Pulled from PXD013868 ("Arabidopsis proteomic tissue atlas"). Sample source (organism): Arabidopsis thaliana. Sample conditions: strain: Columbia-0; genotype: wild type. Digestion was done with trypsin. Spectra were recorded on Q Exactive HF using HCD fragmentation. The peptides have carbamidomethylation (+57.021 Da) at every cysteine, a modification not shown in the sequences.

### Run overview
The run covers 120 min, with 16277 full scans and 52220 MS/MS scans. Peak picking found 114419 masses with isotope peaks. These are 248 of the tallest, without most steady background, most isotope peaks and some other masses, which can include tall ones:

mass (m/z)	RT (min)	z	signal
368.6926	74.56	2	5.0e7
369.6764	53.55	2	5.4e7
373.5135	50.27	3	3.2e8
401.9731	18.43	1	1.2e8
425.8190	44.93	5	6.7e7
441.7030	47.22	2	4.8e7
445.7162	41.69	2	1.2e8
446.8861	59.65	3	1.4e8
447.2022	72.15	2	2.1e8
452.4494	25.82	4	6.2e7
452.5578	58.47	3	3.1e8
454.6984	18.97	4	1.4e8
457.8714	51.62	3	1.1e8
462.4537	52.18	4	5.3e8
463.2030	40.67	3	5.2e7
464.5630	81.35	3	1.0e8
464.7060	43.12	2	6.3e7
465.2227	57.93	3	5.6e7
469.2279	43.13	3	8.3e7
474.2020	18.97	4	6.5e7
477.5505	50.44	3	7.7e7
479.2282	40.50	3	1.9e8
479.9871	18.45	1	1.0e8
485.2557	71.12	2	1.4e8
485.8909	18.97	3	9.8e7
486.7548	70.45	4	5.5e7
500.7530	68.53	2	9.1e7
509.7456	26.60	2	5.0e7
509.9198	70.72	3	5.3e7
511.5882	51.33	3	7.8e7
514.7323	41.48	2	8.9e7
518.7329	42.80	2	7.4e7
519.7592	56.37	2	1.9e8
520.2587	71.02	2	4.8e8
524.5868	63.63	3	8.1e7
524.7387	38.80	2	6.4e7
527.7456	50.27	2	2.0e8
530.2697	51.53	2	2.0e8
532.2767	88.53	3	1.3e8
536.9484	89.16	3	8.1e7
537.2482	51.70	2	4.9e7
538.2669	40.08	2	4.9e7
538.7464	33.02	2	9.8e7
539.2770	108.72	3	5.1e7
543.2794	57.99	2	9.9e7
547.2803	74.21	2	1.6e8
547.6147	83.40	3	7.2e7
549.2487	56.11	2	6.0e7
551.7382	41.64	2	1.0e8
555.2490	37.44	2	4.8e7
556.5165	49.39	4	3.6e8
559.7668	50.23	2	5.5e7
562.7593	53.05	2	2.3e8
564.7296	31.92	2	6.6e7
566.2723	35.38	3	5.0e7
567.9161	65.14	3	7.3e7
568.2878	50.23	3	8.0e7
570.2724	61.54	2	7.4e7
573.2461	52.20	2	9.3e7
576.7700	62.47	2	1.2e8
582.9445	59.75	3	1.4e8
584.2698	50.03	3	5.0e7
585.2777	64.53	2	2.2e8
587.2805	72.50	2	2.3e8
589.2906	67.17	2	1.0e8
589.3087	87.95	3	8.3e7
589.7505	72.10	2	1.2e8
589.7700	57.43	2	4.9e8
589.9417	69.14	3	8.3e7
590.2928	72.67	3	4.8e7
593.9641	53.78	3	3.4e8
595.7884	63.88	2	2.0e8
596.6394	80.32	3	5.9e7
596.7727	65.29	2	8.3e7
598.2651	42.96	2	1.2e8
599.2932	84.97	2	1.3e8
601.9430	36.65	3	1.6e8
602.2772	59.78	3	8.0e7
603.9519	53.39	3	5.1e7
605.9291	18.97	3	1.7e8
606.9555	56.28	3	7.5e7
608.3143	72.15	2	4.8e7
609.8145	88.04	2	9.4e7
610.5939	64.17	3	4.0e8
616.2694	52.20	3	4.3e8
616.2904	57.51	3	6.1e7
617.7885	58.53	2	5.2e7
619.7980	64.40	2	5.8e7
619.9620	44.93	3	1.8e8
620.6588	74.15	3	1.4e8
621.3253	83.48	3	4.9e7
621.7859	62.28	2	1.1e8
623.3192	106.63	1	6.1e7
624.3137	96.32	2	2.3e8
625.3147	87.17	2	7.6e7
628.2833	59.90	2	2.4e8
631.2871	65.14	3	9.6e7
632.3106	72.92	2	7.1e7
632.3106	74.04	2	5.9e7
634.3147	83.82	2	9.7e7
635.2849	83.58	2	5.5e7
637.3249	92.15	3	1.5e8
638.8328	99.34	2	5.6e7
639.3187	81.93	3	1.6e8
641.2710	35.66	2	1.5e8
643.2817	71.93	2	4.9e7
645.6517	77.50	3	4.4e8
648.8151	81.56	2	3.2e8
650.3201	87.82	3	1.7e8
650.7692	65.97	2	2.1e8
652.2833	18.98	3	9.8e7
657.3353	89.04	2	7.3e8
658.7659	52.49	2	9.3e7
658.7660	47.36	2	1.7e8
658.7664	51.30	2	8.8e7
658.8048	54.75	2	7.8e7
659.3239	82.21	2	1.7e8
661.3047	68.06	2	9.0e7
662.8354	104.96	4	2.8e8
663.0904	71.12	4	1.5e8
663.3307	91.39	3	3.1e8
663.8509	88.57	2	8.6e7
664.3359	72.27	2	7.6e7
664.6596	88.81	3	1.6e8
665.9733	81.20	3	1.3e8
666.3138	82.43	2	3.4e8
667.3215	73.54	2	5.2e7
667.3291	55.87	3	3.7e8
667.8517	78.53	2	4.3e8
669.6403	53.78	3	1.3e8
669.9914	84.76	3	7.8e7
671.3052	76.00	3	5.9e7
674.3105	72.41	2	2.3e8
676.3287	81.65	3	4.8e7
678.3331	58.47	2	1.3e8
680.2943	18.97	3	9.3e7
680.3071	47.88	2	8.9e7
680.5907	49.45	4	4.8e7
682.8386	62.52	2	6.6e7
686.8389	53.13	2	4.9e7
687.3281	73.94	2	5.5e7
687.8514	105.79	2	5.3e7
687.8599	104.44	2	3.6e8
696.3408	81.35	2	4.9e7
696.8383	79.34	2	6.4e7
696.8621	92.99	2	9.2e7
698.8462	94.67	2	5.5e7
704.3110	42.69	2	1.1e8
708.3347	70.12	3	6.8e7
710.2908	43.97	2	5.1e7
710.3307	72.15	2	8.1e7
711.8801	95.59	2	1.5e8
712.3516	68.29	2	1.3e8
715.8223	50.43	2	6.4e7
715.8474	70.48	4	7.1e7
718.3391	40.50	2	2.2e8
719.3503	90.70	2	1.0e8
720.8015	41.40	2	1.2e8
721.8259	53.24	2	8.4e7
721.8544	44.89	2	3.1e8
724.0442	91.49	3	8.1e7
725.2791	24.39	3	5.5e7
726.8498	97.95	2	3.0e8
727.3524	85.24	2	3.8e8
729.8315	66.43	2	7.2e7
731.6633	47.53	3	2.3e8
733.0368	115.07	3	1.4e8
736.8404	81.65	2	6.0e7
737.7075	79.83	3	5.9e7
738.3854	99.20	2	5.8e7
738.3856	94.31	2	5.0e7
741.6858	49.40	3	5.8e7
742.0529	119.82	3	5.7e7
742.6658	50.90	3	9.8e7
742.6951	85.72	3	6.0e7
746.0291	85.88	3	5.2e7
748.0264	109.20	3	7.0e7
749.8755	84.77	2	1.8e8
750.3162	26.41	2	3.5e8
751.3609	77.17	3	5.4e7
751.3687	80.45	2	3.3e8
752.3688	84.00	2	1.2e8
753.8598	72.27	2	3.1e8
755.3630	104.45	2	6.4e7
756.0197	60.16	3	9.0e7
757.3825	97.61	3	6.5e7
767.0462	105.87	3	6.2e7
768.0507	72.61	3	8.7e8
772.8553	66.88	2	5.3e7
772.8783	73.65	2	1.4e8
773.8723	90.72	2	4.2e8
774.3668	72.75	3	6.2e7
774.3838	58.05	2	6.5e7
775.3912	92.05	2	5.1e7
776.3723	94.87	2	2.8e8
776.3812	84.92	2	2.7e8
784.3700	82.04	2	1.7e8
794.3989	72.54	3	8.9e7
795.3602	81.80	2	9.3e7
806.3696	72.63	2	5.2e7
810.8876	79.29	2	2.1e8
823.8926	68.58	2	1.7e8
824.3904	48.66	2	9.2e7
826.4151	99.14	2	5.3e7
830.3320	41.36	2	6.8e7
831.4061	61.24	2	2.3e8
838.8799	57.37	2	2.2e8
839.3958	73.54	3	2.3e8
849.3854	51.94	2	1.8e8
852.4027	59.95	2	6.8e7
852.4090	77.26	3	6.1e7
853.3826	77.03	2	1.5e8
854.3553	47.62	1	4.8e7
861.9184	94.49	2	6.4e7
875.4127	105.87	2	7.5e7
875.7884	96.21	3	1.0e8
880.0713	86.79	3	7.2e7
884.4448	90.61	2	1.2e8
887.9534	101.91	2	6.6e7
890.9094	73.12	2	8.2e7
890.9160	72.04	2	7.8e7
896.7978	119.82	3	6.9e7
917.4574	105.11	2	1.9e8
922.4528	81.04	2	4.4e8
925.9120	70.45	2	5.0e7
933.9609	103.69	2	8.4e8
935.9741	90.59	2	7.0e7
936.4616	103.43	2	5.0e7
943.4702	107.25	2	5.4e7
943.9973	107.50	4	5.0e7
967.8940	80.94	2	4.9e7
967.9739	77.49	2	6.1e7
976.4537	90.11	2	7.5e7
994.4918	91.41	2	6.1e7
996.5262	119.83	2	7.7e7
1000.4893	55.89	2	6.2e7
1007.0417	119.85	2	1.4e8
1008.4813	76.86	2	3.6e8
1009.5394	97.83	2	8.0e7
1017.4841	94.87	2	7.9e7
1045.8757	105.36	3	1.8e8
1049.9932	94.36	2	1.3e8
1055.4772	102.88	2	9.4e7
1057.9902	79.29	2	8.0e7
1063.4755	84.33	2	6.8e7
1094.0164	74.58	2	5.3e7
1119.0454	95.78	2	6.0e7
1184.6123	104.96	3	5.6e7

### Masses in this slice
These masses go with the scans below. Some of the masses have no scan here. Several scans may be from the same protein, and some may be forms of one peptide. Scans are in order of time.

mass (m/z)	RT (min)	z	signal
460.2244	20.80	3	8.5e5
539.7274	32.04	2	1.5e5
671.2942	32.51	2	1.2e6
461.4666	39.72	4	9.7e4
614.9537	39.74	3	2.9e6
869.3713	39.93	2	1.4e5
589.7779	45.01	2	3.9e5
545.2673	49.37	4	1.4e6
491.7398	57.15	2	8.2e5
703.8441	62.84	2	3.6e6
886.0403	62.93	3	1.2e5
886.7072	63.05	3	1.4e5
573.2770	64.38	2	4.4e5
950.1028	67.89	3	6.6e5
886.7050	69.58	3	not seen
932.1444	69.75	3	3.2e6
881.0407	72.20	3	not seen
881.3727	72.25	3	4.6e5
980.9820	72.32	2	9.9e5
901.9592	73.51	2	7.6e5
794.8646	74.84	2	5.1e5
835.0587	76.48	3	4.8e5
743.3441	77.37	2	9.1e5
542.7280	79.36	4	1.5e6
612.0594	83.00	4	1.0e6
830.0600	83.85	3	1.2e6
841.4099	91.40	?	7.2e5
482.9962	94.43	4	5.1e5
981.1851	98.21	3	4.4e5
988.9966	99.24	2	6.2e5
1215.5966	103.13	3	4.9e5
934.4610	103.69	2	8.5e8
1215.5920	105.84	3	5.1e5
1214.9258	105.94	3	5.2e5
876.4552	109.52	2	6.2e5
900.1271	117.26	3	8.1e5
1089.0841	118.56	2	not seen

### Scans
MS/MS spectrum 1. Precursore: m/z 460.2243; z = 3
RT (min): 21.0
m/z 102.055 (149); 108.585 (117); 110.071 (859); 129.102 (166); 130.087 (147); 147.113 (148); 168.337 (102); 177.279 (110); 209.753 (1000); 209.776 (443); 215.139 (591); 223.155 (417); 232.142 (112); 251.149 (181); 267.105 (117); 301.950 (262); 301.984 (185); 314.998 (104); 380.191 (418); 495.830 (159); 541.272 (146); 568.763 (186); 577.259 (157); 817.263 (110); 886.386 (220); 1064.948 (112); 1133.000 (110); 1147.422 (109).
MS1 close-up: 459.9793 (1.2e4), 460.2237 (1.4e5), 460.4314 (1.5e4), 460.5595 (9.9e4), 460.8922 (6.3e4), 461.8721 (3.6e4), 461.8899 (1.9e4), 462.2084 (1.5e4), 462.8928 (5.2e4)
Assigned peaks:
102.055: immonium E
110.071: immonium H
129.102: y1-H2O
130.087: y1-NH3
147.113: y1
215.139: a2
380.191: b3
541.272: y4
568.763: y9²⁺
886.386: y7
Candidate: LEHISEEHQEK
How sure: fairly confident, 95%

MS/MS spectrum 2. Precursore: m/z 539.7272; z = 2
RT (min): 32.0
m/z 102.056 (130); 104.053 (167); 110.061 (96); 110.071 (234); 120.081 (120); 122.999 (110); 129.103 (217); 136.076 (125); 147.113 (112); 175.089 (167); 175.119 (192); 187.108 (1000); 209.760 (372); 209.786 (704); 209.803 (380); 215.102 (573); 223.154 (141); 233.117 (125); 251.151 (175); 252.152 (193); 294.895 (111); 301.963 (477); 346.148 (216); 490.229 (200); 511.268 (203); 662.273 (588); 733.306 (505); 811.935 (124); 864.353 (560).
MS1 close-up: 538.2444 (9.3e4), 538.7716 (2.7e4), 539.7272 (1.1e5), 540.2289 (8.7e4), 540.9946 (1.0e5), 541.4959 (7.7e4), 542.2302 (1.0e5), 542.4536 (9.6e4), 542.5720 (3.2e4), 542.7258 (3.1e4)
Assigned peaks:
102.056: immonium E
104.053: immonium M
175.119: y1
187.108: a2
215.102: b2
346.148: b3
490.229: y4
662.273: y6
733.306: y7
864.353: y8
Candidate: DVMAGDAEDR
How sure: confident, 99%

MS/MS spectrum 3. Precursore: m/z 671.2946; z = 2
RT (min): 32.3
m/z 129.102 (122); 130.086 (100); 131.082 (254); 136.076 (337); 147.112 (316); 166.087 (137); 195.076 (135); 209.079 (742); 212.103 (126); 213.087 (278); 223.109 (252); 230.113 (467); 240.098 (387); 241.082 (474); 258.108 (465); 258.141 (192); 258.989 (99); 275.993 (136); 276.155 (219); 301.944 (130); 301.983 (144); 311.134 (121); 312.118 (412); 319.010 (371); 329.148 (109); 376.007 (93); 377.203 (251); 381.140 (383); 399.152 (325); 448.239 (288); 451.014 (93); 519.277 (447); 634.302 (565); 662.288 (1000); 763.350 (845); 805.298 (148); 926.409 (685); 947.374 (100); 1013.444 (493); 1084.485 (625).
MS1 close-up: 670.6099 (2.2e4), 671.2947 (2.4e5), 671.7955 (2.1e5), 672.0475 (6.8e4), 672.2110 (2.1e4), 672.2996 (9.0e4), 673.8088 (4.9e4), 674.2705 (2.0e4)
Assigned peaks:
129.102: y1-H2O
130.086: y1-NH3
136.076: immonium Y
147.112: y1
230.113: a2
240.098: b2-H2O
241.082: b2-NH3
258.108: b2
258.141: y2-H2O
276.155: y2
311.134: b3-H2O
312.118: b3-NH3
329.148: b3
377.203: y3
399.152: b4-NH3
448.239: y4
519.277: y5
634.302: y6
662.288: parent-H2O²⁺
763.350: y7
805.298: b7-H2O
926.409: y8
947.374: b9-H2O
1013.444: y9
1084.485: y10
Candidate: QEASYEDAATEK
How sure: confident, 99%

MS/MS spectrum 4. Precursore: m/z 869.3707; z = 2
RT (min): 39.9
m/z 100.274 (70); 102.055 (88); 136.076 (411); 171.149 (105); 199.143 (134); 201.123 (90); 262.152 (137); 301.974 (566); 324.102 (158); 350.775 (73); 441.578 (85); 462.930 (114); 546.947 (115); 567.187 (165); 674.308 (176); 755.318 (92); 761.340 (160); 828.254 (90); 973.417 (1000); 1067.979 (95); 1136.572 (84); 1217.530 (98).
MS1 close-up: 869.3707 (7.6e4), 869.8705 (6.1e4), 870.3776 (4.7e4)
Assigned peaks:
102.055: immonium E
136.076: immonium Y
171.149: a2
199.143: b2
262.152: y2
324.102: YC internal
567.187: YCNE internal
674.308: y6
761.340: y7
973.417: y9
Candidate: VVYCNEPDSPEADSR
How sure: fairly confident, 90%

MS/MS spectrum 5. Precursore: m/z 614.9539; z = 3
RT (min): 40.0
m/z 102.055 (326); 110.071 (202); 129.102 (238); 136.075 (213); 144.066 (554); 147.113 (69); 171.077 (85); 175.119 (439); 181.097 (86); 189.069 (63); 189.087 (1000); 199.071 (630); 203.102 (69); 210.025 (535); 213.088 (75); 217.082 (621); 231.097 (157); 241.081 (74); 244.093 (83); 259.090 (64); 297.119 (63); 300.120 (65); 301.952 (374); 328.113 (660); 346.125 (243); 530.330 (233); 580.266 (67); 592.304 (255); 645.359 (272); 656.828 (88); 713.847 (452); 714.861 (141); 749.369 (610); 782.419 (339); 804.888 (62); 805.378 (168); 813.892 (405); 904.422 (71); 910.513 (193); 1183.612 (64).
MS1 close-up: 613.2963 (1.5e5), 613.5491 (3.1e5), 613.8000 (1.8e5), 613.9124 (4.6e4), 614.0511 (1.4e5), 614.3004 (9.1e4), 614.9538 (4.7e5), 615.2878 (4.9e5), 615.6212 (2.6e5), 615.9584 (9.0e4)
Assigned peaks:
102.055: immonium E
110.071: immonium H
175.119: y1
189.087: a2
199.071: b2-H2O
203.102: TE-CO internal
213.088: TE-H2O internal
217.082: b2
231.097: TE internal
244.093: NE internal
328.113: b3-H2O
346.125: b3
530.330: y4
592.304: y10²⁺
645.359: y5
656.828: y11²⁺
713.847: y12²⁺
749.369: y13²⁺
782.419: y6
804.888: y14-H2O²⁺
805.378: y14-NH3²⁺
813.892: y14²⁺
910.513: y7
1183.612: y10
Candidate: DTEANESADKHDLLER
How sure: confident, 99%

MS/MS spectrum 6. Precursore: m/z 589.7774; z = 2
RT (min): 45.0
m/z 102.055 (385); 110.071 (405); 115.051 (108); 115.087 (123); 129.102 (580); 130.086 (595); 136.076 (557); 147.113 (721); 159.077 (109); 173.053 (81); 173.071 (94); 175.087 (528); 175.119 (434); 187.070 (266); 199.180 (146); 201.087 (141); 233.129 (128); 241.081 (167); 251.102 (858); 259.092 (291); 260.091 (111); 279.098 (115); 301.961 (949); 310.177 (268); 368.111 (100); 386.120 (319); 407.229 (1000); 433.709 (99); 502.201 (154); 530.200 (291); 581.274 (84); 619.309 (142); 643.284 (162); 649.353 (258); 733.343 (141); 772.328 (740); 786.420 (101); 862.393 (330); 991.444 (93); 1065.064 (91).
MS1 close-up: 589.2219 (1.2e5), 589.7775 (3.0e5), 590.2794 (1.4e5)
Assigned peaks:
102.055: immonium E
110.071: immonium H
129.102: y1-H2O
130.086: y1-NH3
136.076: immonium Y
147.113: y1
251.102: a2
279.098: b2
310.177: y2
407.229: y3
502.201: a4
530.200: b4
643.284: b5
649.353: y5
772.328: b6
786.420: y6
Candidate: DYNHLEPYK
How sure: confident, 99%

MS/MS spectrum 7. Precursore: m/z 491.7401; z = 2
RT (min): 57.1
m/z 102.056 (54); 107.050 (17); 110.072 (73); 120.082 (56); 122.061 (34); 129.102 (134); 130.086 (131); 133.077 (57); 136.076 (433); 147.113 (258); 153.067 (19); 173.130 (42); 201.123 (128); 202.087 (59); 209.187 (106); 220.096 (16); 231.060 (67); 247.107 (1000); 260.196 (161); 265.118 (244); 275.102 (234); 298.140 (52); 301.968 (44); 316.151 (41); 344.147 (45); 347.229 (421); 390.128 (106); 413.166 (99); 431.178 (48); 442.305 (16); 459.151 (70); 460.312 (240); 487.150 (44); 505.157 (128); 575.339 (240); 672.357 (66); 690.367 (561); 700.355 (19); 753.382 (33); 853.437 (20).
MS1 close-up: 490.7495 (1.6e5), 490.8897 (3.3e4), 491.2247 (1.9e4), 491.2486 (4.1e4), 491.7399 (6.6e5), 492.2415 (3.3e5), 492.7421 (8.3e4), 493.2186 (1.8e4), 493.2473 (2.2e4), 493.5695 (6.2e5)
Assigned peaks:
102.056: a1
129.102: y1-H2O
130.086: y1-NH3
136.076: immonium Y
147.113: y1
173.130: LS-CO internal
201.123: LS internal
231.060: DD internal
260.196: y2
265.118: a2
275.102: b2-H2O
298.140: DLS-H2O internal
316.151: DLS internal
344.147: DDL internal
347.229: y3
390.128: b3-H2O
431.178: DDLS internal
442.305: y4-H2O
460.312: y4
505.157: b4-H2O
575.339: y5
672.357: y6-H2O
690.367: y6
853.437: y7
Candidate: EYDDLSLK
How sure: confident, 99%

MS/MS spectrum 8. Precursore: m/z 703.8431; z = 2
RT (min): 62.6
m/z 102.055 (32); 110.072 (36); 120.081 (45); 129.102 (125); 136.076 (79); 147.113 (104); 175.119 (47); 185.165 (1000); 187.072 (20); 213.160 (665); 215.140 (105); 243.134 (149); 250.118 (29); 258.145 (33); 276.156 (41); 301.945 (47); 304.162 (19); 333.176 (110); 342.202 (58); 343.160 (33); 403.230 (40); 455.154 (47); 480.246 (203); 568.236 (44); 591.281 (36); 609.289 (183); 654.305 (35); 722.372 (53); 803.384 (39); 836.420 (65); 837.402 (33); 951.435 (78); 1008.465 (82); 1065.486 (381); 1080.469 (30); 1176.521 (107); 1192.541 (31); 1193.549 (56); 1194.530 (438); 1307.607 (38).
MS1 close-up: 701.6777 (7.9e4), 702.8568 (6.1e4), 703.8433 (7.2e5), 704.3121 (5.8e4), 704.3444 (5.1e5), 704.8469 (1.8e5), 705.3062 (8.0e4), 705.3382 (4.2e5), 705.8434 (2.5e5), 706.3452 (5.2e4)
Assigned peaks:
102.055: immonium E
120.081: immonium F
129.102: y1-H2O
147.113: y1
185.165: a2
187.072: EG internal
213.160: b2
215.140: LE-CO internal
243.134: LE internal
258.145: y2-H2O
276.156: y2
333.176: y3
342.202: b3
343.160: DNI internal
480.246: y4
591.281: y5-H2O
609.289: y5
654.305: y12²⁺
722.372: y6
836.420: y7
951.435: y8
1008.465: y9
1065.486: y10
1176.521: y11-H2O
1194.530: y11
1307.607: y12
Candidate: VLEGGDNIEFGEK
How sure: confident, 99%

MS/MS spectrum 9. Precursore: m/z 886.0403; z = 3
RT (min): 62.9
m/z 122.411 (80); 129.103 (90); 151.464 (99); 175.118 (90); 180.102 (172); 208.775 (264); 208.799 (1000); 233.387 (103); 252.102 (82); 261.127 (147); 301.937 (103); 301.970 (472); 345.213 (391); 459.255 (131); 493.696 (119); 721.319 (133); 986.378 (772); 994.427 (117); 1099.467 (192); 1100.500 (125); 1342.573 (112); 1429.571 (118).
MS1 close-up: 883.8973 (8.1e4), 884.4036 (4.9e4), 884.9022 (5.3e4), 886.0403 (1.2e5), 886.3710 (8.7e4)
Assigned peaks:
129.103: y1-H2O
345.213: y3
459.255: y4
493.696: b9²⁺
721.319: y6
986.378: b9
994.427: y8
1099.467: b10
1429.571: y12
Candidate: HMEASDSEVLQSSTCSWM(ox)DNPTK
How sure: fairly confident, 90%

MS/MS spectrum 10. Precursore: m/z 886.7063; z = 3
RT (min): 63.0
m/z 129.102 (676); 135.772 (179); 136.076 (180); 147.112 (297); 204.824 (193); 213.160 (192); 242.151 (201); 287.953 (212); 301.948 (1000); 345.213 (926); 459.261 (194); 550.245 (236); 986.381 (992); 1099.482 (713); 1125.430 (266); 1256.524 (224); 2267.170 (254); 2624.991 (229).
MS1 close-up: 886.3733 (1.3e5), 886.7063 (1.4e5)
Assigned peaks:
129.102: y1-H2O
147.112: y1
213.160: VL internal
242.151: LQ internal
345.213: y3
459.261: y4
550.245: b10²⁺
986.381: b9
1099.482: b10
Candidate: HMEASDSEVLQSSTCSWM(ox)DNPTK as its M+2 isotope
How sure: tentative, 50%
Other contenders: HMEASDSEVLQSSTCSW(ox)MDNPTK as its M+2 isotope (doubtful, 10%)

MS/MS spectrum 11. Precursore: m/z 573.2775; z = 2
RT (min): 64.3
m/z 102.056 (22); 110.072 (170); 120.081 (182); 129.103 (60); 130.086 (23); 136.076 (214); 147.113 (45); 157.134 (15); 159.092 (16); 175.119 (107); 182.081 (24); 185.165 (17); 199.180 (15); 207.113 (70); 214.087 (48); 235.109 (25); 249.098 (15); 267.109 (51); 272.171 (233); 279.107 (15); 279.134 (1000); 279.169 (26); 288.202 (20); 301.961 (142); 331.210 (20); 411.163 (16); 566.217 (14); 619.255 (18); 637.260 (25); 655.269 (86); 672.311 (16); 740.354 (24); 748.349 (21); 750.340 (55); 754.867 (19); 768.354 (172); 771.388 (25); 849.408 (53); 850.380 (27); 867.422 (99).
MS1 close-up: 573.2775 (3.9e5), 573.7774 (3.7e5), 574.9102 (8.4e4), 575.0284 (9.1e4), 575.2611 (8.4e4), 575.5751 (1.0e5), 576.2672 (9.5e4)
Assigned peaks:
102.056: a1
110.072: immonium H
136.076: immonium Y
182.081: y1
249.098: b2-H2O
267.109: b2
279.134: y2
566.217: b5-H2O
637.260: b6-H2O
655.269: b6
740.354: a7
750.340: b7-H2O
768.354: b7
849.408: b8-H2O
867.422: b8
Candidate: EHSETALVPY
How sure: confident, 99%

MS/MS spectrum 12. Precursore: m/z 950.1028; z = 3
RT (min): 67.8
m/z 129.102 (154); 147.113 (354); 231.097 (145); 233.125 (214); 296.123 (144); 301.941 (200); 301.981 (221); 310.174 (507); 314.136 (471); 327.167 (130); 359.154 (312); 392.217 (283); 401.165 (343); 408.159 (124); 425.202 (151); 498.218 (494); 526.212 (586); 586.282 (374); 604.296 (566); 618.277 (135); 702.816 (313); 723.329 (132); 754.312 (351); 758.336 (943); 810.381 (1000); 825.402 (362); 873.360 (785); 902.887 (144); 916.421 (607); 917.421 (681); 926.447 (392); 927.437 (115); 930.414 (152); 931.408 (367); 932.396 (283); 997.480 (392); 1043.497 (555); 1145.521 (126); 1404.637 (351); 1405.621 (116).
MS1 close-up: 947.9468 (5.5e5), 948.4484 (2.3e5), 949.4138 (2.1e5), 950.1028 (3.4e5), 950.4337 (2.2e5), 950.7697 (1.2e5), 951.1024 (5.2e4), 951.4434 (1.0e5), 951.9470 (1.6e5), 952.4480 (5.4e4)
Assigned peaks:
129.102: y1-H2O
147.113: y1
231.097: b2
296.123: PTD-H2O internal
310.174: y2
314.136: PTD internal
359.154: b3
401.165: PTDS internal
408.159: PYM(ox) internal
425.202: y3
498.218: PTDSP internal
702.816: y12²⁺
825.402: y7
902.887: y16²⁺
926.447: y8
930.414: b8
997.480: y9
1043.497: b9
1404.637: y12
Candidate: TEQVKDNDLPTDSPYM(ox)ATGTLEDYK as its M+1 isotope
How sure: fairly confident, 90%

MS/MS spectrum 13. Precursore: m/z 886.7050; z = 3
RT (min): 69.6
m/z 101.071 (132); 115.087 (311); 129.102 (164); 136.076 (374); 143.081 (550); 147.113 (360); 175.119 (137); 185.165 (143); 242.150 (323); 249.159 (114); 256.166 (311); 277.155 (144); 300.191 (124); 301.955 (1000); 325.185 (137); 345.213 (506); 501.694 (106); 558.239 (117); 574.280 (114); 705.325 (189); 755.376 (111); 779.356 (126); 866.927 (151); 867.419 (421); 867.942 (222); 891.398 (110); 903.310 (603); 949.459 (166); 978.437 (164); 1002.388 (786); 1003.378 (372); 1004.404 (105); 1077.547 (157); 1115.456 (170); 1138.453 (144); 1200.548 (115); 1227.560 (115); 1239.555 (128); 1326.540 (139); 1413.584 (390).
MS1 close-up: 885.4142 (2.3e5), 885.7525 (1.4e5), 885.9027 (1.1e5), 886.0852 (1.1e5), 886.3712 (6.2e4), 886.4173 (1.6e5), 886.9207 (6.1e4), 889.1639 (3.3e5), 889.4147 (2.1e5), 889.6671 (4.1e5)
Assigned peaks:
101.071: immonium Q
129.102: y1-H2O
147.113: y1
345.213: y3
501.694: b9²⁺
558.239: b10²⁺
574.280: y5
705.325: y6
891.398: y7
903.310: b8
978.437: y8
1002.388: b9
1115.456: b10
1138.453: y9
1326.540: y11
1413.584: y12
Candidate: HM(ox)EASDSEVLQSSTCSWMDNPTK as its M+2 isotope
How sure: confident, 98%

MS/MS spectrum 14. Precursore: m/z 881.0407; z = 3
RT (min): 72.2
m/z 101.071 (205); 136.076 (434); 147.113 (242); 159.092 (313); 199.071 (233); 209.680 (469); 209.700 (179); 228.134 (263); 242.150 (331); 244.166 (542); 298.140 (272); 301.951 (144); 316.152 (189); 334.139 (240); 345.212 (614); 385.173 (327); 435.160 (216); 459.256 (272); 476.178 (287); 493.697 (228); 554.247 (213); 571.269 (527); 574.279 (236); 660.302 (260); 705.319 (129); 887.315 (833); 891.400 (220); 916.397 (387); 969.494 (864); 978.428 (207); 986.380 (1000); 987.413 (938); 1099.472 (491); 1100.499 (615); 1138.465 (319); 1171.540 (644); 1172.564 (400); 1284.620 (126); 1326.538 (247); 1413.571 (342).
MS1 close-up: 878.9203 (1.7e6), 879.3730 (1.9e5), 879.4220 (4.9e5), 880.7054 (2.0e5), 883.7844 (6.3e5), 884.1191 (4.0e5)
Assigned peaks:
101.071: immonium Q
147.113: y1
159.092: immonium W
298.140: SEV-H2O internal
316.152: SEV internal
345.212: y3
435.160: b8-H2O²⁺
459.256: y4
493.697: b9²⁺
574.279: y5
705.319: y6
887.315: b8
891.400: y7
978.428: y8
986.380: b9
1099.472: b10
1138.465: y9
1326.538: y11
1413.571: y12
Candidate: HMEASDSEVLQSSTCSWMDNPTK as its M+1 isotope
How sure: confident, 98%

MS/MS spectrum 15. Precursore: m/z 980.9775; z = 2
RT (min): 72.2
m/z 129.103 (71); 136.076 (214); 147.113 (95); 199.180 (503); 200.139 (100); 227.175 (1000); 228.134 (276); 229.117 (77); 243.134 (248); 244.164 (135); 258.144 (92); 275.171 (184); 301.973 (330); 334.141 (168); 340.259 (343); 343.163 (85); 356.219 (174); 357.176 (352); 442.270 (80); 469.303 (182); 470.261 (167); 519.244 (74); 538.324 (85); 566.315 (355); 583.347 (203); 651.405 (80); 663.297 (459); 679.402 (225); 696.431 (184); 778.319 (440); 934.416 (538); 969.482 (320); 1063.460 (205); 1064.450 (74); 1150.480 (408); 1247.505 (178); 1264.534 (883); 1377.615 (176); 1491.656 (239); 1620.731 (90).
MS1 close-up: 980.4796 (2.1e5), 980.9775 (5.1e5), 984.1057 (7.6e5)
Assigned peaks:
129.103: y1-H2O
147.113: y1
199.180: a2
200.139: NI-CO internal
227.175: b2
228.134: NI internal
243.134: LE internal
258.144: y2-NH3
275.171: y2
340.259: b3
356.219: LLE internal
357.176: LEN internal
469.303: b4
470.261: LLEN internal
519.244: y4
566.315: b5-NH3
583.347: b5
663.297: y6
679.402: b6-NH3
696.431: b6
778.319: y7
934.416: y9
1063.460: y10
1150.480: y11
1247.505: y12-NH3
1264.534: y12
1377.615: y13
1491.656: y14
Candidate: LLLENINSEGVDGSDEQK as its M+1 isotope
How sure: confident, 99%

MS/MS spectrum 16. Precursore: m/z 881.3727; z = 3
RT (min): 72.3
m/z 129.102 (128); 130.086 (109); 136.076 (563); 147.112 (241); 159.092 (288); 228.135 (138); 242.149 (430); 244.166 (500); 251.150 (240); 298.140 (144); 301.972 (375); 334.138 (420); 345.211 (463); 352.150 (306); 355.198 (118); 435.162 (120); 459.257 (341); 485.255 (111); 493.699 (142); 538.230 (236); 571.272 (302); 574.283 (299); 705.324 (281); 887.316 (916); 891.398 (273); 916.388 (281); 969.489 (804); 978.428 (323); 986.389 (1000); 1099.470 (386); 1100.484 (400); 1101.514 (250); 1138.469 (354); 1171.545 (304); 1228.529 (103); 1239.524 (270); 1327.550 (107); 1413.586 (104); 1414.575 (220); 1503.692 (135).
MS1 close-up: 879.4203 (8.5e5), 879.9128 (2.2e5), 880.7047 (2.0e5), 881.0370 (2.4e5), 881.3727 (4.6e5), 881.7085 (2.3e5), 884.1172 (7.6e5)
Assigned peaks:
129.102: y1-H2O
130.086: y1-NH3
147.112: y1
159.092: immonium W
242.149: LQ internal
345.211: y3
435.162: b8-H2O²⁺
459.257: y4
493.699: b9²⁺
574.283: y5
705.324: y6
887.316: b8
891.398: y7
978.428: y8
986.389: b9
1099.470: b10
1138.469: y9
1239.524: y10
1413.586: y12
Candidate: HMEASDSEVLQSSTCSWMDNPTK as its M+2 isotope
How sure: fairly confident, 90%
Other contenders: HMEASDSEVLQ(deam)SSTCSWMDNPTK as its M+1 isotope (doubtful, 10%)

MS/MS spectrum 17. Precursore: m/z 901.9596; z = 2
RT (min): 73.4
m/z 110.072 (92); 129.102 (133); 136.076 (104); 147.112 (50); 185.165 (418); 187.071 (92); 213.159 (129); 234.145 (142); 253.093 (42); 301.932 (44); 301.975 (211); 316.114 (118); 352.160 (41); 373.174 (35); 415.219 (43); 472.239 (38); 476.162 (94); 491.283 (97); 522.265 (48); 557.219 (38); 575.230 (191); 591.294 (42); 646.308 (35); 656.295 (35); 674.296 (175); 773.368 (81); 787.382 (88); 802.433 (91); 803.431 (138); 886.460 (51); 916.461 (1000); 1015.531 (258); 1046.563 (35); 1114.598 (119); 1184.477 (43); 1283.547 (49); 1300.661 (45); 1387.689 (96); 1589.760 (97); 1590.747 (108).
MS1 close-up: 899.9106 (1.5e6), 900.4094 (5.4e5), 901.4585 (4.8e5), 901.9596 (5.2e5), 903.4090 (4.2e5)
Assigned peaks:
129.102: y1-H2O
147.112: y1
185.165: a2
187.071: GE internal
213.159: b2
373.174: SGEV internal
415.219: b4
591.294: y5
787.382: b8
916.461: y8
1015.531: y9
1114.598: y10
1300.661: y12
1387.689: y13
1589.760: y15
Candidate: VIN(deam)SSGEVVPLDDESIK as its M+1 isotope
How sure: fairly confident, 90%

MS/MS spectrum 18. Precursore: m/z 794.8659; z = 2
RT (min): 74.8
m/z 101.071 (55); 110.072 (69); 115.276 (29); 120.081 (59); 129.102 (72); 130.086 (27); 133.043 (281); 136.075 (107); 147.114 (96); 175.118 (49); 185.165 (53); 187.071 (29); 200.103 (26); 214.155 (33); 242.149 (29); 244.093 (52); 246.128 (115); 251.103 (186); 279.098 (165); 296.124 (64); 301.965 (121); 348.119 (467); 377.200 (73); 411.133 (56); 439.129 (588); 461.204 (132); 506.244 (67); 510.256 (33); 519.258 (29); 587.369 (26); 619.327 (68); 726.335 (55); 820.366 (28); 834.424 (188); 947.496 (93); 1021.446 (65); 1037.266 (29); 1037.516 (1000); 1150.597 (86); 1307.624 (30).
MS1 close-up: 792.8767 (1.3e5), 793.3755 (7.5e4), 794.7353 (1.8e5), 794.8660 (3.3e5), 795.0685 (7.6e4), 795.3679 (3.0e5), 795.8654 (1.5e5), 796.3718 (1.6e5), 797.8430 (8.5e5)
Assigned peaks:
129.102: y1-H2O
130.086: y1-NH3
133.043: immonium C(cam)
136.075: immonium Y
147.114: y1
251.103: a2
279.098: b2
411.133: a3
439.129: b3
510.256: y4
519.258: y9²⁺
726.335: y6
1037.516: y9
1150.597: y10
Candidate: DYCIPLTSEEYAK
How sure: confident, 99%

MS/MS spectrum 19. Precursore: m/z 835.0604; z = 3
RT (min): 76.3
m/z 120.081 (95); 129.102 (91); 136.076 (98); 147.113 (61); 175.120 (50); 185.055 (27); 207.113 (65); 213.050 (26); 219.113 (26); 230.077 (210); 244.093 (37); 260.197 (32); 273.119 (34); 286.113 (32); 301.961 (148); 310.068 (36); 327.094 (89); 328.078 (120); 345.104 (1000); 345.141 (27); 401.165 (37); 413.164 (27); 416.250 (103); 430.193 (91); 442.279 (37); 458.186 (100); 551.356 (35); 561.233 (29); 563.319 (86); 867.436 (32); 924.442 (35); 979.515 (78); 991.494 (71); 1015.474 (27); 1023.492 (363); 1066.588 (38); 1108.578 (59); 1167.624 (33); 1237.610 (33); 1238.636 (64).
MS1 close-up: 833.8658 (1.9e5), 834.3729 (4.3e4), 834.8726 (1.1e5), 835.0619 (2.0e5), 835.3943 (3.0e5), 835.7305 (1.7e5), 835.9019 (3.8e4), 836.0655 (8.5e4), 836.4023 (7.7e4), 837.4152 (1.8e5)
Assigned peaks:
129.102: y1-H2O
136.076: immonium Y
147.113: y1
213.050: b2-NH3
230.077: b2
260.197: y2
327.094: b3-H2O
328.078: b3-NH3
345.104: b3
401.165: PTDS internal
430.193: a4
458.186: b4
551.356: y4
924.442: y16²⁺
991.494: y18-CH4SO²⁺
1023.492: y18²⁺
1066.588: y9
1167.624: y10
Candidate: DNDLPTDSPYM(ox)ATGTLEDYKLK
How sure: fairly confident, 90%

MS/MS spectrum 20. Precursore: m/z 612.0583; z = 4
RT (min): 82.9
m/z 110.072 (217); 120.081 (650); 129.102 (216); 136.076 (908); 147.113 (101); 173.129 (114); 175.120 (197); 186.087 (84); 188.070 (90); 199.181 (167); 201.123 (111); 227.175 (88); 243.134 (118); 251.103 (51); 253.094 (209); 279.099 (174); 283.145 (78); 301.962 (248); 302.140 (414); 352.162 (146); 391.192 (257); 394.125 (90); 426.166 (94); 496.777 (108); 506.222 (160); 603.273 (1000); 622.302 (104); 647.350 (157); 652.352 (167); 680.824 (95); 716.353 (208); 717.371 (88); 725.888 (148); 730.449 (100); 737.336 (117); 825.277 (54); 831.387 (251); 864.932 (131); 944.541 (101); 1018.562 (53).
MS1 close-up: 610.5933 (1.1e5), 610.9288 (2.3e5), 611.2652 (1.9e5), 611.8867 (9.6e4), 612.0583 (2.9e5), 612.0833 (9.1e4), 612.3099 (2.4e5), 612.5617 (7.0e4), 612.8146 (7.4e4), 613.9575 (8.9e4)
Assigned peaks:
120.081: immonium F
136.076: immonium Y
175.120: y1
186.087: GQ internal
243.134: LE internal
251.103: YD-CO internal
279.099: YD internal
302.140: y5²⁺
391.192: y3
426.166: FYD internal
506.222: y4
603.273: y5
652.352: b11²⁺
716.353: y6
717.371: b12-NH3²⁺
725.888: b12²⁺
831.387: y7
864.932: b14²⁺
Candidate: KRLEYLESVGQFYDLPDSER as its M+1 isotope
How sure: fairly confident, 90%

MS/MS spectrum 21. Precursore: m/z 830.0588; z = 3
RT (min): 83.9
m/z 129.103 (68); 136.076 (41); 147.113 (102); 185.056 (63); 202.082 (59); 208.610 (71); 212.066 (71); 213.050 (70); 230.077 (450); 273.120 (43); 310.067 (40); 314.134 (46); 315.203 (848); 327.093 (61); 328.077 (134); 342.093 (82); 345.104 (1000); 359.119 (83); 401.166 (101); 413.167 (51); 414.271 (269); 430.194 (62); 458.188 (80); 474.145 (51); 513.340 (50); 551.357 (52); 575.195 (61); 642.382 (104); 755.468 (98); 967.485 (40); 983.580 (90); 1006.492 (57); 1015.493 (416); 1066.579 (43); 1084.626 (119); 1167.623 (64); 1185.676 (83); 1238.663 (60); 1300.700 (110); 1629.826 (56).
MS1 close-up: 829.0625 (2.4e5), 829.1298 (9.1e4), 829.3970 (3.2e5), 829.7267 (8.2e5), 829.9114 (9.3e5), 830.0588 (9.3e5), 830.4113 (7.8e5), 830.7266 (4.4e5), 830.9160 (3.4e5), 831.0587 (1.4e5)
Assigned peaks:
129.103: y1-H2O
136.076: immonium Y
147.113: y1
202.082: a2
212.066: b2-H2O
213.050: b2-NH3
230.077: b2
314.134: PTD internal
327.093: b3-H2O
328.077: b3-NH3
345.104: b3
401.166: PTDS internal
430.194: a4
458.188: b4
551.357: y4
1006.492: y18-H2O²⁺
1015.493: y18²⁺
1066.579: y9
1167.623: y10
1238.663: y11
1629.826: y14
Candidate: DNDLPTDSPYMATGTLEDYKLK as its M+1 isotope
How sure: fairly confident, 90%

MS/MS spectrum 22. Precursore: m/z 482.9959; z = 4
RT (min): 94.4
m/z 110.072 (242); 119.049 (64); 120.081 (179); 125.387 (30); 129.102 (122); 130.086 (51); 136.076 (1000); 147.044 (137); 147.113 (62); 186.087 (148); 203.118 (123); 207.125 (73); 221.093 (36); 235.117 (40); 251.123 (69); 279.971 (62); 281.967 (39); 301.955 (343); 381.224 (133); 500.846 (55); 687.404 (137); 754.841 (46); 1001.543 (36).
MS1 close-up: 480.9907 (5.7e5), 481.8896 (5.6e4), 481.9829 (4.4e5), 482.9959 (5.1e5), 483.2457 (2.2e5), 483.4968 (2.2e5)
Assigned peaks: -
Candidate: no confident match

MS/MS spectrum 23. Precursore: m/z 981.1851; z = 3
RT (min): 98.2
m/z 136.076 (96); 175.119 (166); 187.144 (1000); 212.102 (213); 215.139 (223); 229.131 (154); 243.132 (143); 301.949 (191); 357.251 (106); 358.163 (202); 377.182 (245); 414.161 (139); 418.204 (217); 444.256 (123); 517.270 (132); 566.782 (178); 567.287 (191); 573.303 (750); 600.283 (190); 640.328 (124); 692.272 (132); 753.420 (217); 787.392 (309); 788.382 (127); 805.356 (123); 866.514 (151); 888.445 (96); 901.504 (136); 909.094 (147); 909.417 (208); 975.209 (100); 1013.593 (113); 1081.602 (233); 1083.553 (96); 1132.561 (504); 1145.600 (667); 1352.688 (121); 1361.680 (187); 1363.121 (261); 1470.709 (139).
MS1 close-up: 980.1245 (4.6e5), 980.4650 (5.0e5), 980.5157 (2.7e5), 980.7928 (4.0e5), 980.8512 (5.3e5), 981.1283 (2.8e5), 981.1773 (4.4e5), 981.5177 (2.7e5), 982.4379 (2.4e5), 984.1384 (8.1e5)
Assigned peaks:
175.119: y1
215.139: a2
243.132: b2
358.163: b3
418.204: y3
517.270: y4
573.303: y10²⁺
600.283: b5
640.328: PEKADV internal
901.504: y8
1081.602: y10-CH4SO
1145.600: y10
1352.688: b12
1361.680: y12
Candidate: IEDIELPEKADVLISEPM(ox)GTLLVNER as its M+2 isotope
How sure: fairly confident, 90%

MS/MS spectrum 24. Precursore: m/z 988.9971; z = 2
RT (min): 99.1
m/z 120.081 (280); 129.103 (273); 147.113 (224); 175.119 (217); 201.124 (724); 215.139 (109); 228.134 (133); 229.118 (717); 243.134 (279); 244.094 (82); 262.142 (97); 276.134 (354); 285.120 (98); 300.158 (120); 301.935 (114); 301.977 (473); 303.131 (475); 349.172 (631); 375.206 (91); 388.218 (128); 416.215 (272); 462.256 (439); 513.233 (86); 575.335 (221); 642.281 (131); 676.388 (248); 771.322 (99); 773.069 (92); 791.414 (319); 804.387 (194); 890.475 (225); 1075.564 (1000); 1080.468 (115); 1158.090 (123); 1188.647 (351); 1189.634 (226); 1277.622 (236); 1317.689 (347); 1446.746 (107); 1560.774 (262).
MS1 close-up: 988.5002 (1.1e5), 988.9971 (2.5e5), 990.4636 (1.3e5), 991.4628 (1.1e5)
Assigned peaks:
129.103: y1-H2O
147.113: y1
201.124: LS internal
215.139: TI internal
228.134: NL internal
243.134: EL internal
244.094: NE internal
262.142: y2
285.120: b3-H2O
300.158: ELG internal
303.131: b3
349.172: y3
388.218: a4
416.215: b4
462.256: y4
513.233: b5-NH3
575.335: y5
642.281: b6-NH3
676.388: y6
771.322: b7-NH3
791.414: y7
890.475: y8
1075.564: y10
1188.647: y11
1317.689: y12
1446.746: y13
1560.774: y14
Candidate: TSNLNEELGQVDTILSDK as its M+1 isotope
How sure: confident, 99%

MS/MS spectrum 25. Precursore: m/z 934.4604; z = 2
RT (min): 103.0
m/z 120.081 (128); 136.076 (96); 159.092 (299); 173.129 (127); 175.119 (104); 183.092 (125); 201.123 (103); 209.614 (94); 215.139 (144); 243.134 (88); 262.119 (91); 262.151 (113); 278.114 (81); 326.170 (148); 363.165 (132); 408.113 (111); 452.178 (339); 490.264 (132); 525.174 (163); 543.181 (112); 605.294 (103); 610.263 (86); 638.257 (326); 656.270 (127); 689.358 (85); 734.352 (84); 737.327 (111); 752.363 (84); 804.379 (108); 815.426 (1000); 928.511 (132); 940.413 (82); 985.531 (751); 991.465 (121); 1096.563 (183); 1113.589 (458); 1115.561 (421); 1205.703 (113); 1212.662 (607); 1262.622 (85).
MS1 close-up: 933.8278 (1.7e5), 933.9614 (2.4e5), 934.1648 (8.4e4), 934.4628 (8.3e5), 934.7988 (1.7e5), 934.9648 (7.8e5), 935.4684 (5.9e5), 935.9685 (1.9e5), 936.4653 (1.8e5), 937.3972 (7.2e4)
Assigned peaks:
159.092: immonium W
173.129: SI-CO internal
175.119: y1
201.123: SI internal
262.151: y2
326.170: PID internal
490.264: y4
525.174: b5-H2O
543.181: b5
605.294: y5
638.257: b6-H2O
656.270: b6
737.327: b7-H2O
815.426: y7
928.511: y8
940.413: b9
985.531: y9
1096.563: y10-NH3
1113.589: y10
1212.662: y11
Candidate: N(-nh3)GDWSIVQGLPIDEVSR
How sure: leaning, 70%

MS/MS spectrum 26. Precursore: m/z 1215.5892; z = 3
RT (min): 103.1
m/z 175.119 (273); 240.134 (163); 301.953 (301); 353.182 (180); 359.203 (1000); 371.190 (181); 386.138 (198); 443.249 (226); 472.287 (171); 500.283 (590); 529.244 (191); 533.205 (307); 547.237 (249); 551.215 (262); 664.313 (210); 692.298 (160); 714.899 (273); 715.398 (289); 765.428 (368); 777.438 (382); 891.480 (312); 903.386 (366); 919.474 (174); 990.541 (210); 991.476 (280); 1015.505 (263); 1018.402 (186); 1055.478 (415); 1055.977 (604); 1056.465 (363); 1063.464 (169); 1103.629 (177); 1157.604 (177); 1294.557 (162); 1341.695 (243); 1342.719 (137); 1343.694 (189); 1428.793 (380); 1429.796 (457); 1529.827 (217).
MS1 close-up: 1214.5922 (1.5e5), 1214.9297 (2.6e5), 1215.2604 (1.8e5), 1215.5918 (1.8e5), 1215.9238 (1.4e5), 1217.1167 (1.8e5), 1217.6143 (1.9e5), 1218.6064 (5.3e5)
Assigned peaks:
175.119: y1
240.134: b3-H2O
359.203: y3
472.287: y4
529.244: b6-H2O
714.899: y13²⁺
715.398: y13²⁺ M+1
765.428: y14²⁺
777.438: y7
891.480: y8
990.541: y9
1103.629: y10
1428.793: y13
1429.796: y13 M+1
1529.827: y14
Candidate: GTVGMTYTQEDM(ox)PWTIEGVTPDIIVNPHAIPSR as its M+3 isotope
How sure: tentative, 50%
Other contenders: GTVGMTYTQ(deam)EDM(ox)PWTIEGVTPDIIVNPHAIPSR as its M+2 isotope (doubtful, 30%); GTVGMTYTQEDMPW(ox)TIEGVTPDIIVNPHAIPSR as its M+3 isotope (doubtful, 10%)

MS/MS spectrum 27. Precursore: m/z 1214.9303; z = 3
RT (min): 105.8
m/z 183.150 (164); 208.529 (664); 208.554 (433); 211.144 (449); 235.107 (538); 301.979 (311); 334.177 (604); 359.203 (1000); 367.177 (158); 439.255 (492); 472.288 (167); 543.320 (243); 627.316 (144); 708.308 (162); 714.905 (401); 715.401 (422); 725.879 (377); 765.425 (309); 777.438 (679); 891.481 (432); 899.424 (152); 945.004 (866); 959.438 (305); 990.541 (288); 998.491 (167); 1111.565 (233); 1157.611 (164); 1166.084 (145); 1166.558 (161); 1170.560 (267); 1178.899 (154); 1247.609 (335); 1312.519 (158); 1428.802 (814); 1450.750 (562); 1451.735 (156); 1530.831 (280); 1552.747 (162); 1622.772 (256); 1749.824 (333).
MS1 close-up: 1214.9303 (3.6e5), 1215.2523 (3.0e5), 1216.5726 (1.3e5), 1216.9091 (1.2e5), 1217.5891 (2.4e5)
Assigned peaks:
359.203: y3
439.255: PDII internal
472.288: y4
543.320: y5
627.316: PWTIE internal
708.308: b7-H2O
714.905: y13²⁺
715.401: y13²⁺ M+1
765.425: y14²⁺
777.438: y7
891.481: y8
990.541: y9
1312.519: b12-H2O
1428.802: y13
Candidate: GTVGM(ox)TYTQEDMPWTIEGVTPDIIVNPHAIPSR as its M+1 isotope
How sure: leaning, 75%
Other contenders: GTVGMTYTQEDM(ox)PWTIEGVTPDIIVNPHAIPSR as its M+1 isotope (doubtful, 10%)

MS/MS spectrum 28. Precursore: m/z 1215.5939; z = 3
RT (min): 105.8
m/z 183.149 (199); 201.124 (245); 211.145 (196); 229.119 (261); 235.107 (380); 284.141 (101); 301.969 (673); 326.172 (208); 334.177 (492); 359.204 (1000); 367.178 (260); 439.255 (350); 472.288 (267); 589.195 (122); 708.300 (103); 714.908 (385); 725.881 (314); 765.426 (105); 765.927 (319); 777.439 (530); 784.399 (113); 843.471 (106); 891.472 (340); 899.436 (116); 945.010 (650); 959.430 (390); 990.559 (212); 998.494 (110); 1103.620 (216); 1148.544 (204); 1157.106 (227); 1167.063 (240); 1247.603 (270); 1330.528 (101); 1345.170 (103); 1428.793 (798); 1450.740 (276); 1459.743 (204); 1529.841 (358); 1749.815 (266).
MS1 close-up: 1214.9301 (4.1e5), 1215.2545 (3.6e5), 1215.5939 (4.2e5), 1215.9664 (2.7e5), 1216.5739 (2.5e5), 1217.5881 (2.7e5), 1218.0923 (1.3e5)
Assigned peaks:
326.172: PDI internal
359.204: y3
439.255: PDII internal
472.288: y4
708.300: b7-H2O
714.908: y13²⁺
765.426: y14²⁺
765.927: y14²⁺ M+1
777.439: y7
843.471: y16²⁺
891.472: y8
990.559: y9
1103.620: y10
1330.528: b12
1428.793: y13
1529.841: y14
Candidate: GTVGM(ox)TYTQEDMPWTIEGVTPDIIVNPHAIPSR as its M+3 isotope
How sure: leaning, 80%
Other contenders: GTVGMTYTQEDM(ox)PWTIEGVTPDIIVNPHAIPSR as its M+3 isotope (doubtful, 10%)

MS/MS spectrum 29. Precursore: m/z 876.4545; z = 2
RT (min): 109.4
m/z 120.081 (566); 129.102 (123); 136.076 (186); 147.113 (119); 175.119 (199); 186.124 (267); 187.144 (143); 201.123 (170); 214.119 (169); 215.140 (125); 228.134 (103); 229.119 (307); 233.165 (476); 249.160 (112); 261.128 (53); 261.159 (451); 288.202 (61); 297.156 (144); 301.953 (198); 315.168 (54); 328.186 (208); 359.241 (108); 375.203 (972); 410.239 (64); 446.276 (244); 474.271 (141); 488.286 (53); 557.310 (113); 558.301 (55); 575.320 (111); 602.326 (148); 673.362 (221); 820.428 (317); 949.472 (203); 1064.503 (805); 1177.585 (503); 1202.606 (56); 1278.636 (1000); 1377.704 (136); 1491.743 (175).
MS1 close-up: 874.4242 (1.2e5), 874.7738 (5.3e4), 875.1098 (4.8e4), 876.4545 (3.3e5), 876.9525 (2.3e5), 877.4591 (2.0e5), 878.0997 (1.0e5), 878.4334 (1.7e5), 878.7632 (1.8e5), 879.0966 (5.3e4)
Assigned peaks:
120.081: immonium F
175.119: y1
186.124: NV-CO internal
187.144: TI-CO internal
201.123: VT internal
214.119: NV internal
215.140: TI internal
228.134: LN internal
229.119: ID internal
233.165: a2
261.159: b2
288.202: y2
297.156: NVT-H2O internal
315.168: NVT internal
359.241: y3
375.203: b3
446.276: a4
474.271: b4
488.286: y4
557.310: b5-H2O
575.320: b5
602.326: y5
673.362: y6
820.428: y7
949.472: y8
1064.503: y9
1177.585: y10
1278.636: y11
1377.704: y12
1491.743: y13
Candidate: FLNVTIDEFANEALR
How sure: confident, 99%

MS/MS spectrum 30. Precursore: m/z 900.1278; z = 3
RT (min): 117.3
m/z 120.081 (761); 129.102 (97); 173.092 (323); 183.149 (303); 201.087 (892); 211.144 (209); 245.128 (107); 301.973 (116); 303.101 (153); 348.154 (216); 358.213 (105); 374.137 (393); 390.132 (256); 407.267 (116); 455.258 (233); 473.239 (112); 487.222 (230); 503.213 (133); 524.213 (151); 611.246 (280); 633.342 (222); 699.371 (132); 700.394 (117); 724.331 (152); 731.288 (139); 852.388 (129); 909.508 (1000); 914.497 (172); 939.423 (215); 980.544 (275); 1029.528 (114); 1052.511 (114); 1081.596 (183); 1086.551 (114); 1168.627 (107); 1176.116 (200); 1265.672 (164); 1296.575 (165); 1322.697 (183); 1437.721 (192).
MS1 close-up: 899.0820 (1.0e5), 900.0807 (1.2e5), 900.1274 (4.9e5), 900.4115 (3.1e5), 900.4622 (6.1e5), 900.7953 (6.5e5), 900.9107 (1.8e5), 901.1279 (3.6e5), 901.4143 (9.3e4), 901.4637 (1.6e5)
Assigned peaks:
120.081: immonium F
129.102: y1-H2O
173.092: a2
183.149: PI-CO internal
201.087: b2
211.144: PI internal
245.128: FP internal
348.154: b3
358.213: FPI internal
407.267: y3
455.258: y7²⁺
473.239: PIFD internal
633.342: y11²⁺
699.371: y5
909.508: y7
980.544: y8
1029.528: b9-H2O
1081.596: y9
1168.627: y10
1176.116: y21²⁺
1265.672: y11
1322.697: y12
1437.721: y13
Candidate: AEFPIFDKVDVN(deam)GPSTAPIYEFLK
How sure: fairly confident, 90%

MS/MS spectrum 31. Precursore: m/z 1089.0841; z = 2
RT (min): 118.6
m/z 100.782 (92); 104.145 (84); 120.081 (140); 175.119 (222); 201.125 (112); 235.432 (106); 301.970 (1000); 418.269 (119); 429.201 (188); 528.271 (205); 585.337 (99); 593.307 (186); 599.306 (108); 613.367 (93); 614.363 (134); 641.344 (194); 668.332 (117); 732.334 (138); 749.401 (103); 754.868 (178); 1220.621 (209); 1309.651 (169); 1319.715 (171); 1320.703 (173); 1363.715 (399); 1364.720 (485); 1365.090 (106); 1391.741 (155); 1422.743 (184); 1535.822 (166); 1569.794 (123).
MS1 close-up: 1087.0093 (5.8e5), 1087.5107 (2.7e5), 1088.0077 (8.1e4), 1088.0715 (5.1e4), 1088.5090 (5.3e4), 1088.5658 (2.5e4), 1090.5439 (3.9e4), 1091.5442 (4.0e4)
Assigned peaks:
120.081: immonium F
201.125: y2-NH3
418.269: y4
429.201: b4
528.271: b5
641.344: b6
1309.651: y12
1422.743: y13
1535.822: y14
Candidate: EIADVIILDDNFSTIVTVAK as its M+1 isotope
How sure: fairly confident, 90%

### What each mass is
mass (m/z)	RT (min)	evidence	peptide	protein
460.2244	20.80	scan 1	LEHISEEHQEK	tRNA (guanine(9)-N(1))-methyltransferase (A0A178UF69)
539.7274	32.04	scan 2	DVMAGDAEDR	RAD50
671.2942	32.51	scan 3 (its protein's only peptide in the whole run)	QEASYEDAATEK	TAF15B (rests on one peptide)
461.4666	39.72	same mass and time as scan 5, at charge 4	DTEANESADKHDLLER	tRNA (guanine(9)-N(1))-methyltransferase (A0A178UF69)
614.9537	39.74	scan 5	DTEANESADKHDLLER	tRNA (guanine(9)-N(1))-methyltransferase (A0A178UF69)
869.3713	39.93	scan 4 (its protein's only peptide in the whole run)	VVYCNEPDSPEADSR	ALA9 (rests on one peptide)
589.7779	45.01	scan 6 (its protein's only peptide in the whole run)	DYNHLEPYK	T1G12.5 (rests on one peptide)
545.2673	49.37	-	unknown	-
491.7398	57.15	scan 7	EYDDLSLK	RAD50
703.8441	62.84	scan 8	VLEGGDNIEFGEK	IQD28
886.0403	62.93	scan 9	HMEASDSEVLQSSTCSWM(ox)DNPTK	IQD28
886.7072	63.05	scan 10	HMEASDSEVLQSSTCSWM(ox)DNPTK as its M+2 isotope (only a guess)	IQD28, if the peptide is right
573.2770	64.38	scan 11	EHSETALVPY	ROS1
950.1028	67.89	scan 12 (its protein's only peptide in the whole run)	TEQVKDNDLPTDSPYM(ox)ATGTLEDYK as its M+1 isotope	hypothetical protein (A0A7G2E8B7) (rests on one peptide)
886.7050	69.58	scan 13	HM(ox)EASDSEVLQSSTCSWMDNPTK as its M+2 isotope	IQD28
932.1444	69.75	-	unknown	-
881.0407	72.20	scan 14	HMEASDSEVLQSSTCSWMDNPTK as its M+1 isotope	IQD28
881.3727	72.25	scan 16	HMEASDSEVLQSSTCSWMDNPTK as its M+2 isotope	IQD28
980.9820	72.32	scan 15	LLLENINSEGVDGSDEQK as its M+1 isotope	ROS1
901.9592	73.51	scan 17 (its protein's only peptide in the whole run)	VIN(deam)SSGEVVPLDDESIK as its M+1 isotope	ACA7 (rests on one peptide)
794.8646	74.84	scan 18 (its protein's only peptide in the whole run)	DYCIPLTSEEYAK	At2g30780 (rests on one peptide)
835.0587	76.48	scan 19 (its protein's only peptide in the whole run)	DNDLPTDSPYM(ox)ATGTLEDYKLK	hypothetical protein (A0A7G2E8B7) (rests on one peptide)
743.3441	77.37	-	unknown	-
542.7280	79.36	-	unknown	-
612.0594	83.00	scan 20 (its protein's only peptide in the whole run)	KRLEYLESVGQFYDLPDSER as its M+1 isotope	hypothetical protein (A0A178VNP5) (rests on one peptide)
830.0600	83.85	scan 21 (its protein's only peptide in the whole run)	DNDLPTDSPYMATGTLEDYKLK as its M+1 isotope	hypothetical protein (A0A7G2E8B7) (rests on one peptide)
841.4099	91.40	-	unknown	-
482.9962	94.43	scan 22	unknown	-
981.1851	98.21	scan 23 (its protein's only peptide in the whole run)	IEDIELPEKADVLISEPM(ox)GTLLVNER as its M+2 isotope	PRMT14 (rests on one peptide)
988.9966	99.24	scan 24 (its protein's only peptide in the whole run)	TSNLNEELGQVDTILSDK as its M+1 isotope	ALA9 (or a close relative) (rests on one peptide)
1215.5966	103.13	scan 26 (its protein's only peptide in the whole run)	GTVGMTYTQEDM(ox)PWTIEGVTPDIIVNPHAIPSR as its M+3 isotope (modification uncertain)	NRPB2 (rests on one peptide)
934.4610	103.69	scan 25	N(-nh3)GDWSIVQGLPIDEVSR (uncertain)	MDH1, if the peptide is right
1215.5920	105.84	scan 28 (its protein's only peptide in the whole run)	GTVGM(ox)TYTQEDMPWTIEGVTPDIIVNPHAIPSR as its M+3 isotope (site uncertain)	NRPB2 (rests on one peptide)
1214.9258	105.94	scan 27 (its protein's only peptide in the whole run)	GTVGM(ox)TYTQEDMPWTIEGVTPDIIVNPHAIPSR as its M+1 isotope (site uncertain)	NRPB2 (rests on one peptide)
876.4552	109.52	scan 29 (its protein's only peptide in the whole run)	FLNVTIDEFANEALR	ACA7 (rests on one peptide)
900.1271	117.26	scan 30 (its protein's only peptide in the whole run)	AEFPIFDKVDVN(deam)GPSTAPIYEFLK	GPX1 (rests on one peptide)
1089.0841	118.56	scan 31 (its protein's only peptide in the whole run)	EIADVIILDDNFSTIVTVAK as its M+1 isotope	ACA7 (rests on one peptide)

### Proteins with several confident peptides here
- Scans 1 and 5: 2 peptides of tRNA (guanine(9)-N(1))-methyltransferase (AXX17_At5g46180, A0A178UF69). These scans cover residues 305-331 of its 344 residues.
- Scans 2 and 7: 2 peptides of DNA repair protein RAD50 (RAD50, Q9SL02). These scans cover residues 529-538 and 594-601 of its 1316 residues.
- Scans 4 and 24: 2 peptides of Putative phospholipid-transporting ATPase 9 (ALA9, Q9SX33). These scans cover residues 43-57 and 414-431 of its 1200 residues. 1 of the peptides could also come from a close relative.
- Scans 8, 9, 13, 14 and 16: 2 peptides of Protein IQ-DOMAIN 28 (IQD28, Q8GZ87). These scans cover residues 170-192 and 473-485 of its 664 residues. Scan 10 may belong here too.
- Scans 11 and 15: 2 peptides of DNA glycosylase/AP lyase ROS1 (ROS1, Q9SJQ6). These scans cover residues 489-498 and 541-558 of its 1393 residues.
- Scans 12, 19 and 21: 2 peptides of hypothetical protein (AT9943_LOCUS7455, A0A7G2E8B7). These scans cover residues 106-132 of its 171 residues.
- Scans 17, 29 and 31: 3 peptides of Putative calcium-transporting ATPase 7, plasma membrane-type (ACA7, O64806). These scans cover residues 592-623 and 783-802 of its 1015 residues.